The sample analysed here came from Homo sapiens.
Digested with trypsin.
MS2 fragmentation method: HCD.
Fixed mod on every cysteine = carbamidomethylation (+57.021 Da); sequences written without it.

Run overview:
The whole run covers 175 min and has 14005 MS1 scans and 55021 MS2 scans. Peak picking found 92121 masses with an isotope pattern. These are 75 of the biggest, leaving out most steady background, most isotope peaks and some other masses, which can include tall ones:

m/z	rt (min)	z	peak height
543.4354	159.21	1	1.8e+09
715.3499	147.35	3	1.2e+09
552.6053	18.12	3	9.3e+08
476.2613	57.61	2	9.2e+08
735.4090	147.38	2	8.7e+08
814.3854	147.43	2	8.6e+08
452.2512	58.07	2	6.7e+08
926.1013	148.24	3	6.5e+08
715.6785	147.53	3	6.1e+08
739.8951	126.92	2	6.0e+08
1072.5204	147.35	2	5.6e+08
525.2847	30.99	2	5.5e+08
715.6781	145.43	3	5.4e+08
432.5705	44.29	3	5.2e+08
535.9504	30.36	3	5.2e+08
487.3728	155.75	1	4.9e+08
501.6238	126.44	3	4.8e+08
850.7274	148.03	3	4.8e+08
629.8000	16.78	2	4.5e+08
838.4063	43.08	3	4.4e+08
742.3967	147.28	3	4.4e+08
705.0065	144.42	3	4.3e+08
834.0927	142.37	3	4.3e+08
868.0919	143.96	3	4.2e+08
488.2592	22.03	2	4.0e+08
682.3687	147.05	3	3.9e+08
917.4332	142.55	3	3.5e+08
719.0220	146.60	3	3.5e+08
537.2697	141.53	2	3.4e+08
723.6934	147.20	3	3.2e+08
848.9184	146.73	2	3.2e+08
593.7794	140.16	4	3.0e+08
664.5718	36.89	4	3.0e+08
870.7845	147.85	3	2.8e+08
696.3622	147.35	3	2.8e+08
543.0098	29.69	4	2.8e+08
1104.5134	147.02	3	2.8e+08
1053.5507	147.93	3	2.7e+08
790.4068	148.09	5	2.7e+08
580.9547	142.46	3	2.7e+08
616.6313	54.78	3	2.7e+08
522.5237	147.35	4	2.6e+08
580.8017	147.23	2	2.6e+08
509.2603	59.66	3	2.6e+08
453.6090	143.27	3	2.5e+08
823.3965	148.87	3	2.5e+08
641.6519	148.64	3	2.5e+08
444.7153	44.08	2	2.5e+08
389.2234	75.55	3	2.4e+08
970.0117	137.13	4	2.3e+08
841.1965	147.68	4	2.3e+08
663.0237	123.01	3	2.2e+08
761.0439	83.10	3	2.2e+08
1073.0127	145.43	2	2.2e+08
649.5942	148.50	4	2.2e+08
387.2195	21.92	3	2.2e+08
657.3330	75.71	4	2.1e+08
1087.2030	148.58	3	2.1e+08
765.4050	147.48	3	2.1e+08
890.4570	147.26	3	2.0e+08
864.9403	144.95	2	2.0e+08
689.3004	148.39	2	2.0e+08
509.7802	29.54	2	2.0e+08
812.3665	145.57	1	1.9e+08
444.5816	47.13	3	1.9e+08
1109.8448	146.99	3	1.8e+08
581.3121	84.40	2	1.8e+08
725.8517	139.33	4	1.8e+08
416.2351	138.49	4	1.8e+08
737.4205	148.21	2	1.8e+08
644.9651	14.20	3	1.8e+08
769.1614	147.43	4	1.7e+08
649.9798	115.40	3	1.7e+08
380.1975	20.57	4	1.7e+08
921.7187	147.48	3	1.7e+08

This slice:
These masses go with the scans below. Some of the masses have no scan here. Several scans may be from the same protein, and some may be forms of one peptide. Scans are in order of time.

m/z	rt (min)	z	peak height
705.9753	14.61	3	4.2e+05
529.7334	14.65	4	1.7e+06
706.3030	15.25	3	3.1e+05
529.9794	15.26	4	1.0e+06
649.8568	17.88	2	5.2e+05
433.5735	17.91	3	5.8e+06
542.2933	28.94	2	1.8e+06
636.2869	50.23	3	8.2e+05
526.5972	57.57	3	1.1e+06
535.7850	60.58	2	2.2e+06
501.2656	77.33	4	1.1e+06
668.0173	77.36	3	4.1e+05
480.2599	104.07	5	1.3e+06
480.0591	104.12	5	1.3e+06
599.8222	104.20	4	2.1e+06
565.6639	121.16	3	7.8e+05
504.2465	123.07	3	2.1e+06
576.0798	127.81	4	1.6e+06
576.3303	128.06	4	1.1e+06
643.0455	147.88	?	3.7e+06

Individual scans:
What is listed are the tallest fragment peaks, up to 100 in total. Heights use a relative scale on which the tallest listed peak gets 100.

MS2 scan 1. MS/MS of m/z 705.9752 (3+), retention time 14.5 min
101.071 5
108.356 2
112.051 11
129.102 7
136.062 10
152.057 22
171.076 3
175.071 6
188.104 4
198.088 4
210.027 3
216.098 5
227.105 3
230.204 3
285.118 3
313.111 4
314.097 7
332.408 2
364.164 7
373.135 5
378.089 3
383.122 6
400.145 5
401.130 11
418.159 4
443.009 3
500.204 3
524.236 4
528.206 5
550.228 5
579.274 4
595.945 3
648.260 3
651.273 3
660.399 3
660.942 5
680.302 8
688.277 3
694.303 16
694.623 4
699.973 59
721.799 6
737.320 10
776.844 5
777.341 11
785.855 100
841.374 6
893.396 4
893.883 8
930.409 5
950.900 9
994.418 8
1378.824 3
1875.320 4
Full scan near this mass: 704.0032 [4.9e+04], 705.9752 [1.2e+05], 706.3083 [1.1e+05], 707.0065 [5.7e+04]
Ion assignments: y3 = 364.164, y5 = 550.228, y8 = 930.409, y10^2 = 579.274, y12^2 = 680.302, y13^2 = 737.320, y14^2 = 785.855, y16^2 = 893.396, y17^2 = 950.900, y18^2 = 994.418, b2 = 216.098, b4 = 418.159, y1-18 = 129.102, y14-18^2 = 776.844, y14-17^2 = 777.341, y15-17^2 = 841.374, b2-18 = 198.088, b3-18 = 313.111, b3-17 = 314.097, b4-18 = 400.145, b4-17 = 401.130, b5-18 = 528.206, a1 = 101.071, a2 = 188.104, p-18^3 = 699.973
Interpretation: QSDSQPNSDNLSRHGECGK - near certain
Protein: Pleckstrin homology domain-containing family A member 1 (PLEKHA1, Q9HB21)

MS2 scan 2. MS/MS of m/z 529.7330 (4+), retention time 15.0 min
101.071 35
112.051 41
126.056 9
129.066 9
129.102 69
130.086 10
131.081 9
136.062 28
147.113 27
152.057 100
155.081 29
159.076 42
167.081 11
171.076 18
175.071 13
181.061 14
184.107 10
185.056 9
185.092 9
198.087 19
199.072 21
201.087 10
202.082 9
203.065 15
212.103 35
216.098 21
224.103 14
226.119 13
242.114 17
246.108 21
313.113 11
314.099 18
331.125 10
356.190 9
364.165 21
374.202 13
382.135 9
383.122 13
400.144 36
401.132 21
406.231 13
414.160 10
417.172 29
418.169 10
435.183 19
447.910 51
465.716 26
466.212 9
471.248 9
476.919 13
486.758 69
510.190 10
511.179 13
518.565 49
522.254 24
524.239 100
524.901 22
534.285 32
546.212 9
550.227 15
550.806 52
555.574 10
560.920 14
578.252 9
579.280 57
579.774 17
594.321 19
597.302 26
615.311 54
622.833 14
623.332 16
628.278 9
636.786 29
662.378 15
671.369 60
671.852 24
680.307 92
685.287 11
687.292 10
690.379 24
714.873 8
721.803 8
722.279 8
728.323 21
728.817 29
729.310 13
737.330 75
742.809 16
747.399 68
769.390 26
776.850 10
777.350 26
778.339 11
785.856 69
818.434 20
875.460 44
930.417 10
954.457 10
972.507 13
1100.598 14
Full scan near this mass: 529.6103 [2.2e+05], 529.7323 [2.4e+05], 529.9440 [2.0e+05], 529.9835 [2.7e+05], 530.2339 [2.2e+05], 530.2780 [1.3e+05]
Same neutral mass as scan 1, in a different charge state. Recurring here: scan 1's b2, y3, y5, y8, y10^2, y12^2, y13^2 and y14^2.
Ion assignments: y1 = 147.113, y3 = 364.165, y5 = 550.227, y6 = 687.292, y8 = 930.417, y8^2 = 465.716, y9^2 = 522.254, y10^2 = 579.280, y11^2 = 636.786, y12^2 = 680.307, y13^2 = 737.330, y14^2 = 785.856, y14^3 = 524.239, b2 = 216.098, b3 = 331.125, b5 = 546.212, y1-18 = 129.102, y1-17 = 130.086, y11-17^2 = 628.278, y13-18^2 = 728.323, y13-17^2 = 728.817, y14-18^2 = 776.850, y14-17^2 = 777.350, b2-18 = 198.087, b2-17 = 199.072, b3-18 = 313.113, b3-17 = 314.099, b4-18 = 400.144, b4-17 = 401.132, a1 = 101.071, int PNSD = 414.160
Interpretation: QSDSQPNSDNLSRHGECGK - near certain
Protein: Pleckstrin homology domain-containing family A member 1 (PLEKHA1, Q9HB21)

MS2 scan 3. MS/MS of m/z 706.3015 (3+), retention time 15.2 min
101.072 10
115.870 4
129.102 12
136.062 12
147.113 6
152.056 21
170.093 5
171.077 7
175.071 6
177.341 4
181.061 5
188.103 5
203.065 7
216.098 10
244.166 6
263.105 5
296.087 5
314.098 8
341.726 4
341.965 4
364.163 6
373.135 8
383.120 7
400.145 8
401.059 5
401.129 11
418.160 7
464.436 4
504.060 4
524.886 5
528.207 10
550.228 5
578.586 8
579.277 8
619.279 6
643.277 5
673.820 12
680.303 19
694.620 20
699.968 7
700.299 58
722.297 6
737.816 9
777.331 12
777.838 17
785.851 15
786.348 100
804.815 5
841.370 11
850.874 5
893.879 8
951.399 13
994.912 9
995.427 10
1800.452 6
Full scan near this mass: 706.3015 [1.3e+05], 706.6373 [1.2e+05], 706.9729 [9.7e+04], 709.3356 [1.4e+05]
Compared with scan 1, the neutral mass is about 0.98 Da heavier. Recurring here: scan 1's b2, b4, y3, y5, y10^2 and y12^2. Shifted by that mass, divided by the ion's charge: that scan's y13^2 to 737.816, y14^2 to 786.348, y16^2 to 893.879, y17^2 to 951.399, y18^2 to 994.912.
Ion assignments: y1 = 147.113, y3 = 364.163, y5 = 550.228, y10^2 = 579.277, y12^2 = 680.303, y13^2 = 737.816, y14^2 = 786.348, y16^2 = 893.879, y17^2 = 951.399, y18^2 = 994.912, b2 = 216.098, b4 = 418.160, b6 = 643.277, y1-18 = 129.102, y14-18^2 = 777.331, y14-17^2 = 777.838, y15-18^2 = 841.370, b3-17 = 314.098, b4-18 = 400.145, b4-17 = 401.129, b5-18 = 528.207, a1 = 101.072, a2 = 188.103, p-18^3 = 700.299, int SD-28 = 175.071, int SD = 203.065
Interpretation: QSDSQPN[Deamidated]SDNLSRHGECGK - near certain
Protein: Pleckstrin homology domain-containing family A member 1 (PLEKHA1, Q9HB21)

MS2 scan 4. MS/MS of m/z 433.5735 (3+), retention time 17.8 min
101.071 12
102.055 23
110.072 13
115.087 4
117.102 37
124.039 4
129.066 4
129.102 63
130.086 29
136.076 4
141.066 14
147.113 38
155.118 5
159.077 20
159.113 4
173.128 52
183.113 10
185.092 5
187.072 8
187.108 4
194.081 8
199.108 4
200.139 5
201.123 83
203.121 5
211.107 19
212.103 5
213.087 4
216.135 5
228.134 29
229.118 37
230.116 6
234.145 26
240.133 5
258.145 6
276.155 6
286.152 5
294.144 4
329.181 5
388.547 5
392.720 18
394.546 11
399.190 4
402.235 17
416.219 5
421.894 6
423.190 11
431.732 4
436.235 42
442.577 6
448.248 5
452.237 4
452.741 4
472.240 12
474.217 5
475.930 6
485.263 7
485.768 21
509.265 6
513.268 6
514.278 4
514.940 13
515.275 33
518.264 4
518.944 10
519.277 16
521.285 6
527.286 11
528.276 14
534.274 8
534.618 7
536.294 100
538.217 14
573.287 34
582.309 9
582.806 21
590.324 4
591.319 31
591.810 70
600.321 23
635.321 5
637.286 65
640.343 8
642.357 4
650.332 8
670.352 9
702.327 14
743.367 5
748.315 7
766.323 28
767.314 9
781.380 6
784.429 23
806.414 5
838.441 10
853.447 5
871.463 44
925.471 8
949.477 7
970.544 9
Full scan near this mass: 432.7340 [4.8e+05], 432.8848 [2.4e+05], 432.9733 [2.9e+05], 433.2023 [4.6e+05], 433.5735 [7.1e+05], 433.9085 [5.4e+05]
Ion assignments: y1 = 147.113, y2 = 234.145, y4 = 402.235, y7 = 784.429, y7^2 = 392.720, y8 = 871.463, y8^2 = 436.235, y9^2 = 485.768, y10^2 = 536.294, y11^2 = 600.321, b2 = 228.134, b3 = 329.181, y1-18 = 129.102, y1-17 = 130.086, y2-18 = 216.135, y5-18 = 513.268, y6-17 = 670.352, y8-18 = 853.447, y10-18^2 = 527.286, y11-18^2 = 591.319, y11-17^2 = 591.810, b2-17 = 211.107, a2 = 200.139, int AS-18 = 141.066, int AS = 159.077, int VS-28 = 159.113, int TV-28 = 173.128, int TV-18 = 183.113, int SP = 185.092, int VS = 187.108, int TV = 201.123, int RE = 286.152, immonium Q = 101.071, immonium E = 102.055
Interpretation: VQTVSPREPASK - near certain
Protein: Pleckstrin homology domain-containing family A member 1 (PLEKHA1, Q9HB21)
Another precursor seems to contribute: VEVDM[Oxidation]EK/2 at m/z 433.20, with b2 = 229.118, y2 = 276.155, y3 = 423.190, y4 = 538.217, y5 = 637.286, y6 = 766.323

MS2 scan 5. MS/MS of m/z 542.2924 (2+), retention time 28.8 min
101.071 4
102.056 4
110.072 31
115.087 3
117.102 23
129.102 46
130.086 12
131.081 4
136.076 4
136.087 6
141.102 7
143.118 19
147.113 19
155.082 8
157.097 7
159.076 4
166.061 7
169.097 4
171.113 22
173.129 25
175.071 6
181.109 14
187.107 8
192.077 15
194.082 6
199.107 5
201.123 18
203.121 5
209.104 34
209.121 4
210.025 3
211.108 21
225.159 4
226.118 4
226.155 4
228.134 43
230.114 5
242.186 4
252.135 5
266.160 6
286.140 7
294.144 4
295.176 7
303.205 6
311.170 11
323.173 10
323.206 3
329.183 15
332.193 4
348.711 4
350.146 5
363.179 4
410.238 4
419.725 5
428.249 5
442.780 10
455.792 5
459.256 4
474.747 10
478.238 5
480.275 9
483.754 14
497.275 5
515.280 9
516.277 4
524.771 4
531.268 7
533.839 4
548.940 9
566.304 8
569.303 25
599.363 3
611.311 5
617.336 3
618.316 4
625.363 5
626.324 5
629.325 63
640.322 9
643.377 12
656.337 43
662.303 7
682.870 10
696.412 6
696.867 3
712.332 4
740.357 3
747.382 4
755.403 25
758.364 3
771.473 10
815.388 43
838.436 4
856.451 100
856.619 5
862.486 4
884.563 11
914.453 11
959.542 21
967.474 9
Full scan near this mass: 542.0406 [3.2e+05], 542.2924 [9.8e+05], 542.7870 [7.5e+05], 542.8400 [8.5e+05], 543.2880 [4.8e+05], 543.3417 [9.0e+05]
Compared with scan 4, the neutral mass is about 215.13 Da lighter. Shared peaks include that scan's b2 and b3. Moved by the same mass: that scan's y4 to 187.107 (y2 here), y7 to 569.303 (y5 here), y8 to 656.337 (y6 here).
Ion assignments: y2 = 187.107, y5 = 569.303, y6 = 656.337, y7 = 755.403, y8 = 856.451, b2 = 228.134, b3 = 329.183, b4 = 428.249, b5 = 515.280, y2-18 = 169.097, y8-18 = 838.436, y8-18^2 = 419.725, y9-17 = 967.474, y9-18^2 = 483.754, b2-17 = 211.108, b3-18 = 311.170, b4-18 = 410.238, b5-18 = 497.275, immonium Q = 101.071, immonium E = 102.056
Interpretation: VQTVSPREPA - near certain
Protein: Pleckstrin homology domain-containing family A member 1 (PLEKHA1, Q9HB21)

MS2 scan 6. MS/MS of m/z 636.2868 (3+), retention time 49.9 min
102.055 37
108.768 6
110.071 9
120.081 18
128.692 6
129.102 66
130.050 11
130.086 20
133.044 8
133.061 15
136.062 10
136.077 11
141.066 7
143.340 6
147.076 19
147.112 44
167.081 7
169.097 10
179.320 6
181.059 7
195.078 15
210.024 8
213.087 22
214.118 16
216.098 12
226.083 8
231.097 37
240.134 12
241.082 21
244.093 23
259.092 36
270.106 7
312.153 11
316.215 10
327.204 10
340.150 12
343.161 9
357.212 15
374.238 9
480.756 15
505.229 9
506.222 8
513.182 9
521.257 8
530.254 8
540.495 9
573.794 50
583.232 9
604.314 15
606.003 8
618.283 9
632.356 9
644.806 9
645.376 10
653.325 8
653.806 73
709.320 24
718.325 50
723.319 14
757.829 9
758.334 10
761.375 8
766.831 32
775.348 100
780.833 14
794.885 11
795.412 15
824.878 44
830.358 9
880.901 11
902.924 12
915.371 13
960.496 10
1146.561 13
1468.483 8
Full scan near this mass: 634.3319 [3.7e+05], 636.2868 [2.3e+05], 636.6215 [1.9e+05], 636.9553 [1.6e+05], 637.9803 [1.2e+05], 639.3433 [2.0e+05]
Ion assignments: y1 = 147.112, y3 = 374.238, y5 = 645.376, y8 = 960.496, y8^2 = 480.756, y10 = 1146.561, y10^2 = 573.794, y11^2 = 653.806, y12^2 = 718.325, y13^2 = 775.348, y14^2 = 824.878, b2 = 259.092, y1-18 = 129.102, y1-17 = 130.086, y3-17 = 357.212, y11-18^2 = 644.806, y12-18^2 = 709.320, y13-17^2 = 766.831, y15-17^2 = 880.901, b2-18 = 241.082, b3-18 = 340.150, b5-18 = 583.232, a1 = 102.055, a2 = 231.097, int VN = 214.118, int NE-28 = 216.098, int NE-18 = 226.083, int NE = 244.093, int EVN = 343.161, immonium C(cam) = 133.044
Interpretation: EEVNECGESIDRN[Deamidated]NLK - very likely
Protein: Pleckstrin homology domain-containing family A member 1 (PLEKHA1, Q9HB21)

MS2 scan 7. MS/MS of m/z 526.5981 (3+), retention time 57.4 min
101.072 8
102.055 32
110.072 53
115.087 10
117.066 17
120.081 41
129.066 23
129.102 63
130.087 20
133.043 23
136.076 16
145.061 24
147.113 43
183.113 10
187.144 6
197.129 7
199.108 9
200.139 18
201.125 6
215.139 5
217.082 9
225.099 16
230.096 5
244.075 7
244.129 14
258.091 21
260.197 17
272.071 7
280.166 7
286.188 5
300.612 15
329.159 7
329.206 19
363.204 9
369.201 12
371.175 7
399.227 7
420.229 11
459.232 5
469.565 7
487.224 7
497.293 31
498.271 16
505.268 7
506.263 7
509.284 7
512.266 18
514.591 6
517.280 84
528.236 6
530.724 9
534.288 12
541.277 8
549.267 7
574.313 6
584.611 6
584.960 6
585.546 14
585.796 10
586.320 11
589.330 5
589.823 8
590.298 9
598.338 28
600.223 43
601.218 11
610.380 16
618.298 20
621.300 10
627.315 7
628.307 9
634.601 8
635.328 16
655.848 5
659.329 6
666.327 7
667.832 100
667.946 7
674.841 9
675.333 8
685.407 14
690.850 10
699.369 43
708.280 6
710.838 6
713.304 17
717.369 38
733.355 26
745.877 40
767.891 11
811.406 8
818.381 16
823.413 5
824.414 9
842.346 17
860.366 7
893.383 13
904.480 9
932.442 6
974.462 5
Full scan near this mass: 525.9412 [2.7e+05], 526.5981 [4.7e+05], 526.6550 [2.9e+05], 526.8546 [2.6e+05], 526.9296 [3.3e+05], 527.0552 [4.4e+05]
Ion assignments: y1 = 147.113, y2 = 260.197, y3 = 420.229, y4 = 517.280, y6 = 733.355, y7 = 893.383, y10^2 = 618.298, y11^2 = 667.832, y12^2 = 717.369, y13^2 = 745.877, b2 = 145.061, b3 = 244.129, y1-18 = 129.102, y1-17 = 130.087, y5-18 = 628.307, a2 = 117.066, int PCL = 371.175, immonium E = 102.055, immonium C(cam) = 133.043
Interpretation: SGVVRSVCSEPCLK - near certain
Protein: Metabotropic glutamate receptor 1 (GRM1, Q13255)

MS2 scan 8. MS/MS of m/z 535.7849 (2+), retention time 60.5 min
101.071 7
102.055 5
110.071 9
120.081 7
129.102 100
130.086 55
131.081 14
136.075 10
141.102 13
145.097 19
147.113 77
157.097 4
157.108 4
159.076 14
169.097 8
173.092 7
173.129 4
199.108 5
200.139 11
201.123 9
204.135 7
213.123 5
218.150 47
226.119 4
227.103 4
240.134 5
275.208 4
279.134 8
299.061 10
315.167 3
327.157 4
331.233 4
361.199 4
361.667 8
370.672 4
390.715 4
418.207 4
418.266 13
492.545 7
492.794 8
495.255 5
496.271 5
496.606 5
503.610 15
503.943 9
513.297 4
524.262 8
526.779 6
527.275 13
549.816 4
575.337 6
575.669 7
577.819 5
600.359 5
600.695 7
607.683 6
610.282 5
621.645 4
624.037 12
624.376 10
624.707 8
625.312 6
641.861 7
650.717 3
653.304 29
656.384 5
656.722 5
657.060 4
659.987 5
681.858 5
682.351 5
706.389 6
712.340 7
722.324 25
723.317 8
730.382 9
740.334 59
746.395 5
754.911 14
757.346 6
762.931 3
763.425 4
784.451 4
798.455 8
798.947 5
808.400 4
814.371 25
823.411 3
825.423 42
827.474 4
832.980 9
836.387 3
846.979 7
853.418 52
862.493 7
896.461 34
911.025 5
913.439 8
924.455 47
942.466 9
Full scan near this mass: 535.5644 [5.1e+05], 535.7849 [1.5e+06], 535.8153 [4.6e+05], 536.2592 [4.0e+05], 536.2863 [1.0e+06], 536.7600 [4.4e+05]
Ion assignments: y1 = 147.113, y2 = 218.150, y3 = 331.233, y4 = 418.266, b3 = 361.199, b4 = 524.262, b5 = 653.304, b5^2 = 327.157, b6 = 740.334, b6^2 = 370.672, b7 = 853.418, b8 = 924.455, y1-18 = 129.102, y1-17 = 130.086, y2-18 = 200.139, y2-17 = 201.123, y8-18 = 896.461, b6-18 = 722.324, b6-17 = 723.317, b6-18^2 = 361.667, b7-17 = 836.387, b7-18^2 = 418.207, a5 = 625.312, a6 = 712.340, a7 = 825.423, p-18^2 = 526.779, p-17^2 = 527.275, immonium E = 102.055, immonium F = 120.081, immonium Y = 136.075
Interpretation: RGFYESLAK - near certain
Protein: Pleckstrin homology domain-containing family A member 1 (PLEKHA1, Q9HB21)
Another precursor seems to contribute: SAVGFDYQGK/2 at m/z 536.26, with b2 = 159.076, y2 = 204.135, b4 = 315.167, y4 = 495.255, y5 = 610.282, y6 = 757.346, y7 = 814.371, y8 = 913.439

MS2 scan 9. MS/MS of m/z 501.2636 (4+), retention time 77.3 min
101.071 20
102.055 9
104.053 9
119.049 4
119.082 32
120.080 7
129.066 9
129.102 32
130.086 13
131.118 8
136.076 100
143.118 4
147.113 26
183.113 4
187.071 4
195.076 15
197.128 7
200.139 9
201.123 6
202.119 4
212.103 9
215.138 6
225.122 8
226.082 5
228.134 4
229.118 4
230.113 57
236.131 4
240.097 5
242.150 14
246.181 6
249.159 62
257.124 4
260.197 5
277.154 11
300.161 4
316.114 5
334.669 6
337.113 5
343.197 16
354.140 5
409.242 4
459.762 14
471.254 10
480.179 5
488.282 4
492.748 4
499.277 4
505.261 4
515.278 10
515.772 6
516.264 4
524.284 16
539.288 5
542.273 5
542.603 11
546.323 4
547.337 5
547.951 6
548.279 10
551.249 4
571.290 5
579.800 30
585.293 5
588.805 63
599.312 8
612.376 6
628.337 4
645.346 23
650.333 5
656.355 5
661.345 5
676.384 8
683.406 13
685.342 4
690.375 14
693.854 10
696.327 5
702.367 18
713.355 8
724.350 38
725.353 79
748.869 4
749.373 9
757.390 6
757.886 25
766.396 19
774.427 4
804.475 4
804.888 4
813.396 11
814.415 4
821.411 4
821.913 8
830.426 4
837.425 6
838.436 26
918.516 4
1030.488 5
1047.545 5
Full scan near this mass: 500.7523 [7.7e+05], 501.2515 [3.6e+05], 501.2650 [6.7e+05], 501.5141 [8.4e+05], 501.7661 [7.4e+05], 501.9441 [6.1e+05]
Ion assignments: y1 = 147.113, y2 = 260.197, y4 = 547.337, y5 = 676.384, y6 = 804.475, y7 = 918.516, y7^2 = 459.762, y8^2 = 524.284, y9^2 = 588.805, y10^2 = 645.346, y11^2 = 702.367, y12^2 = 766.396, y13^2 = 830.426, b2 = 230.113, b3 = 343.197, b4 = 471.254, b5 = 599.312, b6 = 713.355, y1-18 = 129.102, y1-17 = 130.086, y8-18^2 = 515.278, y8-17^2 = 515.772, y9-18^2 = 579.800, y11-17^2 = 693.854, y12-18^2 = 757.390, y12-17^2 = 757.886, y13-17^2 = 821.913, b2-18 = 212.103, b6-17 = 696.327, a2 = 202.119, immonium Q = 101.071, immonium E = 102.055, immonium M = 104.053
Interpretation: TQLQQNIEENKERMLK - near certain
Protein: Neurabin-1 (PPP1R9A, Q9ULJ8)
Another precursor seems to contribute: KAEIGIAMGSGTAVAK/3 at m/z 501.94, with b2 = 200.139, y6 = 546.323, b7 = 683.406, y8 = 690.375, y9 = 821.411

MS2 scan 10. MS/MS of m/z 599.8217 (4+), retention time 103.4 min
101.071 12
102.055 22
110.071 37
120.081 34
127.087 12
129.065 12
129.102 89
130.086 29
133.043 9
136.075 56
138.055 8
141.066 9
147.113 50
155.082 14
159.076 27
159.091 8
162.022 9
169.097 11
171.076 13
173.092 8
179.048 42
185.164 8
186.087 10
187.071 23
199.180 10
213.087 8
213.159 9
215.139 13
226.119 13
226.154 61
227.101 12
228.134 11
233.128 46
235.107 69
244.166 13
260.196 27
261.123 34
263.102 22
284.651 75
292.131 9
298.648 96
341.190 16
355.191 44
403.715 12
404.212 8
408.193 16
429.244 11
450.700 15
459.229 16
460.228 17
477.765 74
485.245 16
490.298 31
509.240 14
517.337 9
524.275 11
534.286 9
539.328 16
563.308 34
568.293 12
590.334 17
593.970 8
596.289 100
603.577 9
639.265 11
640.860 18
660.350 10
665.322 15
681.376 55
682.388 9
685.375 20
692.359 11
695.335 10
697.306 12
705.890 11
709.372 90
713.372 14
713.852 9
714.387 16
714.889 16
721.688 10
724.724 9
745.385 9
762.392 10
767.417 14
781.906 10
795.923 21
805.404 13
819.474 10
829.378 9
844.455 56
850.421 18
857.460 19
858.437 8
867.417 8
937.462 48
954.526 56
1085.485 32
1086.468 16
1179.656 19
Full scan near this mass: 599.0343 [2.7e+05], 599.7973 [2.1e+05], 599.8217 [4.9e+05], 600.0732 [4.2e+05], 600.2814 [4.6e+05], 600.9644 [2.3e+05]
Ion assignments: y1 = 147.113, y2 = 260.196, y5 = 517.337, y8 = 857.460, y8^2 = 429.244, y9 = 954.526, y9^2 = 477.765, y11 = 1179.656, y11^2 = 590.334, y12^2 = 640.860, y13^2 = 714.387, y14^2 = 795.923, y15^2 = 844.455, y15^3 = 563.308, b4 = 459.229, b5 = 596.289, b5^2 = 298.648, b6 = 709.372, b6^2 = 355.191, b7^2 = 403.715, b8^2 = 485.245, y1-18 = 129.102, y1-17 = 130.086, y13-17^2 = 705.890, b6-17 = 692.359, b12-17^2 = 713.372, a5 = 568.293, a6 = 681.376, int SA-18 = 141.066, int SA = 159.076, int VI-28 = 185.164, int VI = 213.159, int PQ = 226.119, int PK = 226.154, int PY-28 = 233.128, int PY = 261.123, int PYF = 408.193, int PYFT = 509.240, immonium Q = 101.071, immonium H = 110.071, immonium F = 120.081, immonium Y = 136.075, y13^2+i = 714.889
Interpretation: RSQSHLPYFTPKPPQDSAVIK - near certain
Protein: Pleckstrin homology domain-containing family A member 1 (PLEKHA1, Q9HB21)

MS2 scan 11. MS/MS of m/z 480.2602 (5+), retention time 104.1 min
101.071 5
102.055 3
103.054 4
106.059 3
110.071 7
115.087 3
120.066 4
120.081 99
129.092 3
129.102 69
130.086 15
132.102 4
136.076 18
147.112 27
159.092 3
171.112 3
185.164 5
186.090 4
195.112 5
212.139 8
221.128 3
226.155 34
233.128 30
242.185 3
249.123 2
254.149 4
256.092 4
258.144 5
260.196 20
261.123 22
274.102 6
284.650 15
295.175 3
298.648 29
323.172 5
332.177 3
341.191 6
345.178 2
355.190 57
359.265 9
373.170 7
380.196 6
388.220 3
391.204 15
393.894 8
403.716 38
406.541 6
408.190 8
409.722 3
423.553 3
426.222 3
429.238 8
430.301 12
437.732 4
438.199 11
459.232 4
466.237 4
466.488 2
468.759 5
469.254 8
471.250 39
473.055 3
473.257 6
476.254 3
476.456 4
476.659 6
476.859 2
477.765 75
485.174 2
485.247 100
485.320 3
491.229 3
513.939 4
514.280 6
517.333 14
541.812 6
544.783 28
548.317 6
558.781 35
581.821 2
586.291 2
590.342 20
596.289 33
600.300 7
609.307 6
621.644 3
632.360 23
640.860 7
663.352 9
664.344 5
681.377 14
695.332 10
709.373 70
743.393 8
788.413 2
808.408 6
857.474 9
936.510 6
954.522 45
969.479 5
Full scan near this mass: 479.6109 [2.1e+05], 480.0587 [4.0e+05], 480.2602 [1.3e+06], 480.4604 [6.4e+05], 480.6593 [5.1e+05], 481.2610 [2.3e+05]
Ion assignments: y1 = 147.112, y2 = 260.196, y3 = 359.265, y4 = 430.301, y5 = 517.333, y6 = 632.360, y8 = 857.474, y8^2 = 429.238, y9 = 954.522, y9^2 = 477.765, y10^2 = 541.812, y11^2 = 590.342, y11^3 = 393.894, y12^2 = 640.860, b4 = 459.232, b5 = 596.289, b5^2 = 298.648, b6 = 709.373, b6^2 = 355.190, b7^2 = 403.716, b8 = 969.479, b8^2 = 485.247, b9^2 = 558.781, b10^2 = 609.307, b10^3 = 406.541, b13^3 = 513.939, y1-18 = 129.102, y1-17 = 130.086, y2-18 = 242.185, y7-17 = 743.393, y9-18 = 936.510, y9-18^2 = 468.759, y9-17^2 = 469.254, y11-17^2 = 581.821, b7-18 = 788.413, b10-18^2 = 600.300, a6 = 681.377, p-18^5 = 476.456, int AV = 171.112, int PP = 195.112, int FT-28 = 221.128, int PK = 226.155, int PY-28 = 233.128, int FT = 249.123, int DSA-18 = 256.092, int SAV = 258.144, int PY = 261.123, int DSA = 274.102, int PPQ = 323.172, int DSAV = 373.170, int PYF = 408.190, int PPQD = 438.199, int QSHL = 466.237, int PKPPQ = 548.317, immonium Q = 101.071, immonium H = 110.071, immonium F = 120.081, immonium Y = 136.076, p-18^5+i = 476.659, p-18^5+2i = 476.859
Interpretation: RSQSHLPYFTPKPPQDSAVIK selected as M+1 - near certain
Protein: Pleckstrin homology domain-containing family A member 1 (PLEKHA1, Q9HB21)

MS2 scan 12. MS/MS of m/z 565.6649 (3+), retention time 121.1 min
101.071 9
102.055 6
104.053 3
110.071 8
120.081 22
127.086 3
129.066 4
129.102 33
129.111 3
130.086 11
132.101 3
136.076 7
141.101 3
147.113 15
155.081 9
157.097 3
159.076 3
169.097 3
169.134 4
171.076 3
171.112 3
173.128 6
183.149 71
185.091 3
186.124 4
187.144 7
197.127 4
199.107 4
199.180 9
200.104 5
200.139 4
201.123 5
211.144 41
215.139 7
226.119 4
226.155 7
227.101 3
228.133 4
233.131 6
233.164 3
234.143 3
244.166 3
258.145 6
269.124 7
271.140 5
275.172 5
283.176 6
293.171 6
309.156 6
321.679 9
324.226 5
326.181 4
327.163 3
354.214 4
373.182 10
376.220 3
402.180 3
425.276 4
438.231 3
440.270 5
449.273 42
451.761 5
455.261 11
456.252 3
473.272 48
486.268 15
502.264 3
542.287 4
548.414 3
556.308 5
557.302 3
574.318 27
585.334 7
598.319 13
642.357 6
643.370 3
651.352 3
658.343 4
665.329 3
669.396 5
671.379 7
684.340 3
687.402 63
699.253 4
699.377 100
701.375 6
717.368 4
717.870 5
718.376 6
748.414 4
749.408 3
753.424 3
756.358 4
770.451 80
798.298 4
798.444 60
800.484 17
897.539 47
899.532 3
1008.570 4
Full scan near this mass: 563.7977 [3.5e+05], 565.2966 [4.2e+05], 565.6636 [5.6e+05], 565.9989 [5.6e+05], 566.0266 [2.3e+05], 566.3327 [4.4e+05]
Ion assignments: y1 = 147.113, y2 = 275.172, y3 = 376.220, y4 = 473.272, y5 = 574.318, y6 = 687.402, y7 = 800.484, y8 = 897.539, y8^2 = 449.273, b3 = 373.182, b4 = 486.268, b5 = 585.334, b5^2 = 293.171, b6 = 642.357, b6^2 = 321.679, b7 = 699.377, b8 = 798.444, y1-18 = 129.102, y1-17 = 130.086, y2-17 = 258.145, y4-18 = 455.261, y4-18^2 = 228.133, y5-18 = 556.308, y6-18 = 669.396, y8-18^2 = 440.270, a1 = 129.111, a7 = 671.379, a8 = 770.451, int VG = 157.097, int VP-28 = 169.134, int TP-28 = 171.112, int PI-28 = 183.149, int IT-28 = 187.144, int VP = 197.127, int TP = 199.107, int PI = 211.144, int IT = 215.139, int PTQ-18 = 309.156, int PII = 324.226, int PTQ = 327.163, int PIIT = 425.276, immonium Q = 101.071
Interpretation: RTDIVGGVPIITPTQK - near certain
Protein: Pleckstrin homology domain-containing family A member 1 (PLEKHA1, Q9HB21)

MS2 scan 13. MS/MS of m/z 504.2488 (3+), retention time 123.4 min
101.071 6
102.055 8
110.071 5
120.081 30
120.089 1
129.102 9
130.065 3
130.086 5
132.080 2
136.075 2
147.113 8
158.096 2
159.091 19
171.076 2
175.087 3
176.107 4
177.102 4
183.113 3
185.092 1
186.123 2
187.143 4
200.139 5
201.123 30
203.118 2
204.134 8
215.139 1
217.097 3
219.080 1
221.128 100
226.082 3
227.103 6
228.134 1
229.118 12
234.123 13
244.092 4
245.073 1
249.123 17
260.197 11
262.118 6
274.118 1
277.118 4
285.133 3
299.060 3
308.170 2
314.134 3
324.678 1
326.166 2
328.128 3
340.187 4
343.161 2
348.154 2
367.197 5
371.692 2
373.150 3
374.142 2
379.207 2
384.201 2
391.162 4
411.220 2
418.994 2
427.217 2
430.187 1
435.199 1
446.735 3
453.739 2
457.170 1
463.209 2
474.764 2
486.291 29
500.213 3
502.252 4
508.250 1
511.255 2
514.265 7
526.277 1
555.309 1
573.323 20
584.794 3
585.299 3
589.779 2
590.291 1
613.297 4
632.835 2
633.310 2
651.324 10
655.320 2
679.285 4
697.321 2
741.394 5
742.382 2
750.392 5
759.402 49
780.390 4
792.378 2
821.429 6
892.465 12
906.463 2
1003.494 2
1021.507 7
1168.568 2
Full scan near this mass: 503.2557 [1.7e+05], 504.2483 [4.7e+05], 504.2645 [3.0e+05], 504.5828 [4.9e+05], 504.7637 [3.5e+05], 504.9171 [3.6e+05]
Ion assignments: y1 = 147.113, y2 = 204.134, y3 = 367.197, y4 = 514.265, y5 = 651.324, y5^2 = 326.166, y6 = 750.392, y7 = 821.429, y7^2 = 411.220, y8 = 892.465, y8^2 = 446.735, y9 = 1021.507, y9^2 = 511.255, y10 = 1168.568, y10^2 = 584.794, b2 = 229.118, b3 = 343.161, y1-18 = 129.102, y1-17 = 130.086, y2-18 = 186.123, y4-17^2 = 249.123, y9-18 = 1003.494, y9-18^2 = 502.252, a2 = 201.123, int AVH = 308.170, int FEA = 348.154, int ENF-18 = 373.150, int AAVH = 379.207, int VHF = 384.201, int ENF = 391.162, immonium E = 102.055, immonium H = 110.071, immonium F = 120.081, immonium Y = 136.075, y10^2+i = 585.299
Interpretation: VENFEAAVHFYGK - near certain
Protein: Small glutamine-rich tetratricopeptide repeat-containing protein alpha (SGTA, O43765)
Another precursor seems to contribute: TFWSPELK/2 at m/z 504.26, with y2 = 260.197, b3 = 435.199, y4 = 486.291, y5 = 573.323, y6 = 759.402

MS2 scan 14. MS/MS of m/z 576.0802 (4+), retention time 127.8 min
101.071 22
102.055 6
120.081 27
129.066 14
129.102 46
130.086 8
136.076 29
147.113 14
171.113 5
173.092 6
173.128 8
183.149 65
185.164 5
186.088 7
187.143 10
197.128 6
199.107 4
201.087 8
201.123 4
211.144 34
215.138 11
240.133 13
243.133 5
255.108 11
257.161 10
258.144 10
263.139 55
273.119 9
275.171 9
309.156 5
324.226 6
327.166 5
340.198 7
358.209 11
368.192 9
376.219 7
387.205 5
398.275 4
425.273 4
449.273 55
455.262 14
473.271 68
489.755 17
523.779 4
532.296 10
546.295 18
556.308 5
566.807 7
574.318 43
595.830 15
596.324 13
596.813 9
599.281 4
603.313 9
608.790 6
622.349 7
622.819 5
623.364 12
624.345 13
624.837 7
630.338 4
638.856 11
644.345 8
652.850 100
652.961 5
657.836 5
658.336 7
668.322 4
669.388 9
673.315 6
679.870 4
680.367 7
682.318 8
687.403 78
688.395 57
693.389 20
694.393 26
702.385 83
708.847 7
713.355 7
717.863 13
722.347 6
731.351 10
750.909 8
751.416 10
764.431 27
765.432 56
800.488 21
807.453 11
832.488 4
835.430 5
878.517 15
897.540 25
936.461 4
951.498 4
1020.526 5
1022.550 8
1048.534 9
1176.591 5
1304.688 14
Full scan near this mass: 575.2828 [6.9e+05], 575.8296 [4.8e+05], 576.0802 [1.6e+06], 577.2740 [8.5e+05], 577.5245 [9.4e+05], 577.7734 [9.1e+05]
Ion assignments: y1 = 147.113, y2 = 275.171, y3 = 376.219, y4 = 473.271, y5 = 574.318, y6 = 687.403, y7 = 800.488, y8 = 897.540, y8^2 = 449.273, b2 = 257.161, b8^2 = 489.755, b9^2 = 546.295, b10^2 = 595.830, b11^2 = 624.345, b12 = 1304.688, b12^2 = 652.850, b13^2 = 702.385, b14^2 = 750.909, b15^2 = 807.453, y1-18 = 129.102, y1-17 = 130.086, y2-17 = 258.144, y3-18 = 358.209, y4-18 = 455.262, y5-18 = 556.308, y6-18 = 669.388, b2-17 = 240.133, b2-18^2 = 120.081, int TP-28 = 171.113, int PI-28 = 183.149, int IT-28 = 187.143, int VP = 197.128, int TP = 199.107, int PI = 211.144, int IT = 215.138, int PTQ-18 = 309.156, int PII = 324.226, int PTQ = 327.166, int PIIT = 425.273, immonium Q = 101.071, immonium Y = 136.076, b14^2+i = 751.416
Interpretation: KQVSYRTDIVGGVPIITPTQK selected as M+1 - near certain
Protein: Pleckstrin homology domain-containing family A member 1 (PLEKHA1, Q9HB21)

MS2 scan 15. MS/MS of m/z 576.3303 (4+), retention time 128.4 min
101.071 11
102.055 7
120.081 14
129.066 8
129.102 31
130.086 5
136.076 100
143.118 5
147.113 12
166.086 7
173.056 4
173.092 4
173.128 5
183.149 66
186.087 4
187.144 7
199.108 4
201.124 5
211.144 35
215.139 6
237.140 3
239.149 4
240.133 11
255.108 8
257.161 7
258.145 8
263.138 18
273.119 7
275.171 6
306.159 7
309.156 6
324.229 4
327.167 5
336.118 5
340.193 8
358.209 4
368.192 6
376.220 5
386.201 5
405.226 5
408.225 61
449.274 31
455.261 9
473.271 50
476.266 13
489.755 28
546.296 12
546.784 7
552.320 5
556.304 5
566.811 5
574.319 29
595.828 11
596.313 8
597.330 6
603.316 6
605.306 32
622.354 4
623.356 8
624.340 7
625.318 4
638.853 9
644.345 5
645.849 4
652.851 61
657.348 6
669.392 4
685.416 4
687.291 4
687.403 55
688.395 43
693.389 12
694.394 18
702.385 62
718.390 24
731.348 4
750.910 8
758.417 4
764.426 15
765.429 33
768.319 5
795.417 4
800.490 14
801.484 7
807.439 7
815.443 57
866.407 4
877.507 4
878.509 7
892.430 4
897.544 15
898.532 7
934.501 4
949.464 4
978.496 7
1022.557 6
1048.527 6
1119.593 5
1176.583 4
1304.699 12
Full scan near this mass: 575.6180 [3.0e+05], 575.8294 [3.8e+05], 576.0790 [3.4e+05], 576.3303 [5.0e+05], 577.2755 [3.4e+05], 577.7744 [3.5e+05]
Ion assignments: y1 = 147.113, y2 = 275.171, y3 = 376.220, y4 = 473.271, y4^2 = 237.140, y5 = 574.319, y6 = 687.403, y7 = 800.490, y8 = 897.544, y8^2 = 449.274, b2 = 257.161, b8 = 978.496, b8^2 = 489.755, b9^2 = 546.296, b10^2 = 595.828, b11^2 = 624.340, b12 = 1304.699, b12^2 = 652.851, b13^2 = 702.385, b14^2 = 750.910, y1-18 = 129.102, y1-17 = 130.086, y2-17 = 258.145, y3-18 = 358.209, y4-18 = 455.261, y5-18 = 556.304, y6-18 = 669.392, b2-18 = 239.149, b2-17 = 240.133, b2-18^2 = 120.081, b12-17^2 = 644.345, b13-18^2 = 693.389, int PI-28 = 183.149, int IT-28 = 187.144, int TP = 199.108, int PI = 211.144, int IT = 215.139, int PTQ-18 = 309.156, int PII = 324.229, int PTQ = 327.167, immonium Q = 101.071, immonium Y = 136.076
Interpretation: KQVSYRTDIVGGVPIITPTQK selected as M+2 - near certain
Protein: Pleckstrin homology domain-containing family A member 1 (PLEKHA1, Q9HB21)

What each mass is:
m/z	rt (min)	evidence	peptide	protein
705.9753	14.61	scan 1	QSDSQPNSDNLSRHGECGK	PLEKHA1
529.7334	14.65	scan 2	QSDSQPNSDNLSRHGECGK	PLEKHA1
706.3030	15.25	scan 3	QSDSQPN[Deamidated]SDNLSRHGECGK	PLEKHA1
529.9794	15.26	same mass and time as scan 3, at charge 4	QSDSQPN[Deamidated]SDNLSRHGECGK	PLEKHA1
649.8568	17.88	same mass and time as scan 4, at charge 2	VQTVSPREPASK	PLEKHA1
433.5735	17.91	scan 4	VQTVSPREPASK	PLEKHA1
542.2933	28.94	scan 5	VQTVSPREPA	PLEKHA1
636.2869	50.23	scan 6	EEVNECGESIDRN[Deamidated]NLK	PLEKHA1
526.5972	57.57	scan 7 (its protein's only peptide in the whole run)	SGVVRSVCSEPCLK	GRM1 (rests on one peptide)
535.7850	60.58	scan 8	RGFYESLAK	PLEKHA1
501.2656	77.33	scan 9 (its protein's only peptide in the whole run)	TQLQQNIEENKERMLK	PPP1R9A (rests on one peptide)
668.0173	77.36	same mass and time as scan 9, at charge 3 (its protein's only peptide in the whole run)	TQLQQNIEENKERMLK	PPP1R9A (rests on one peptide)
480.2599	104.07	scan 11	RSQSHLPYFTPKPPQDSAVIK selected as M+1	PLEKHA1
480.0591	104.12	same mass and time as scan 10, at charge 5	RSQSHLPYFTPKPPQDSAVIK	PLEKHA1
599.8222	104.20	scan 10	RSQSHLPYFTPKPPQDSAVIK	PLEKHA1
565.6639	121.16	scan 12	RTDIVGGVPIITPTQK	PLEKHA1
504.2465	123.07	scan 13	VENFEAAVHFYGK	SGTA
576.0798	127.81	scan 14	KQVSYRTDIVGGVPIITPTQK selected as M+1	PLEKHA1
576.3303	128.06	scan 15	KQVSYRTDIVGGVPIITPTQK selected as M+2	PLEKHA1
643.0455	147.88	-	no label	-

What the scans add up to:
- Scans 1, 2, 3, 4, 5, 6, 8, 10, 11, 12, 14 and 15: 8 peptides of Pleckstrin homology domain-containing family A member 1 (PLEKHA1, Q9HB21). These scans cover residues 118-194, 342-350 and 358-369 of its 404 residues.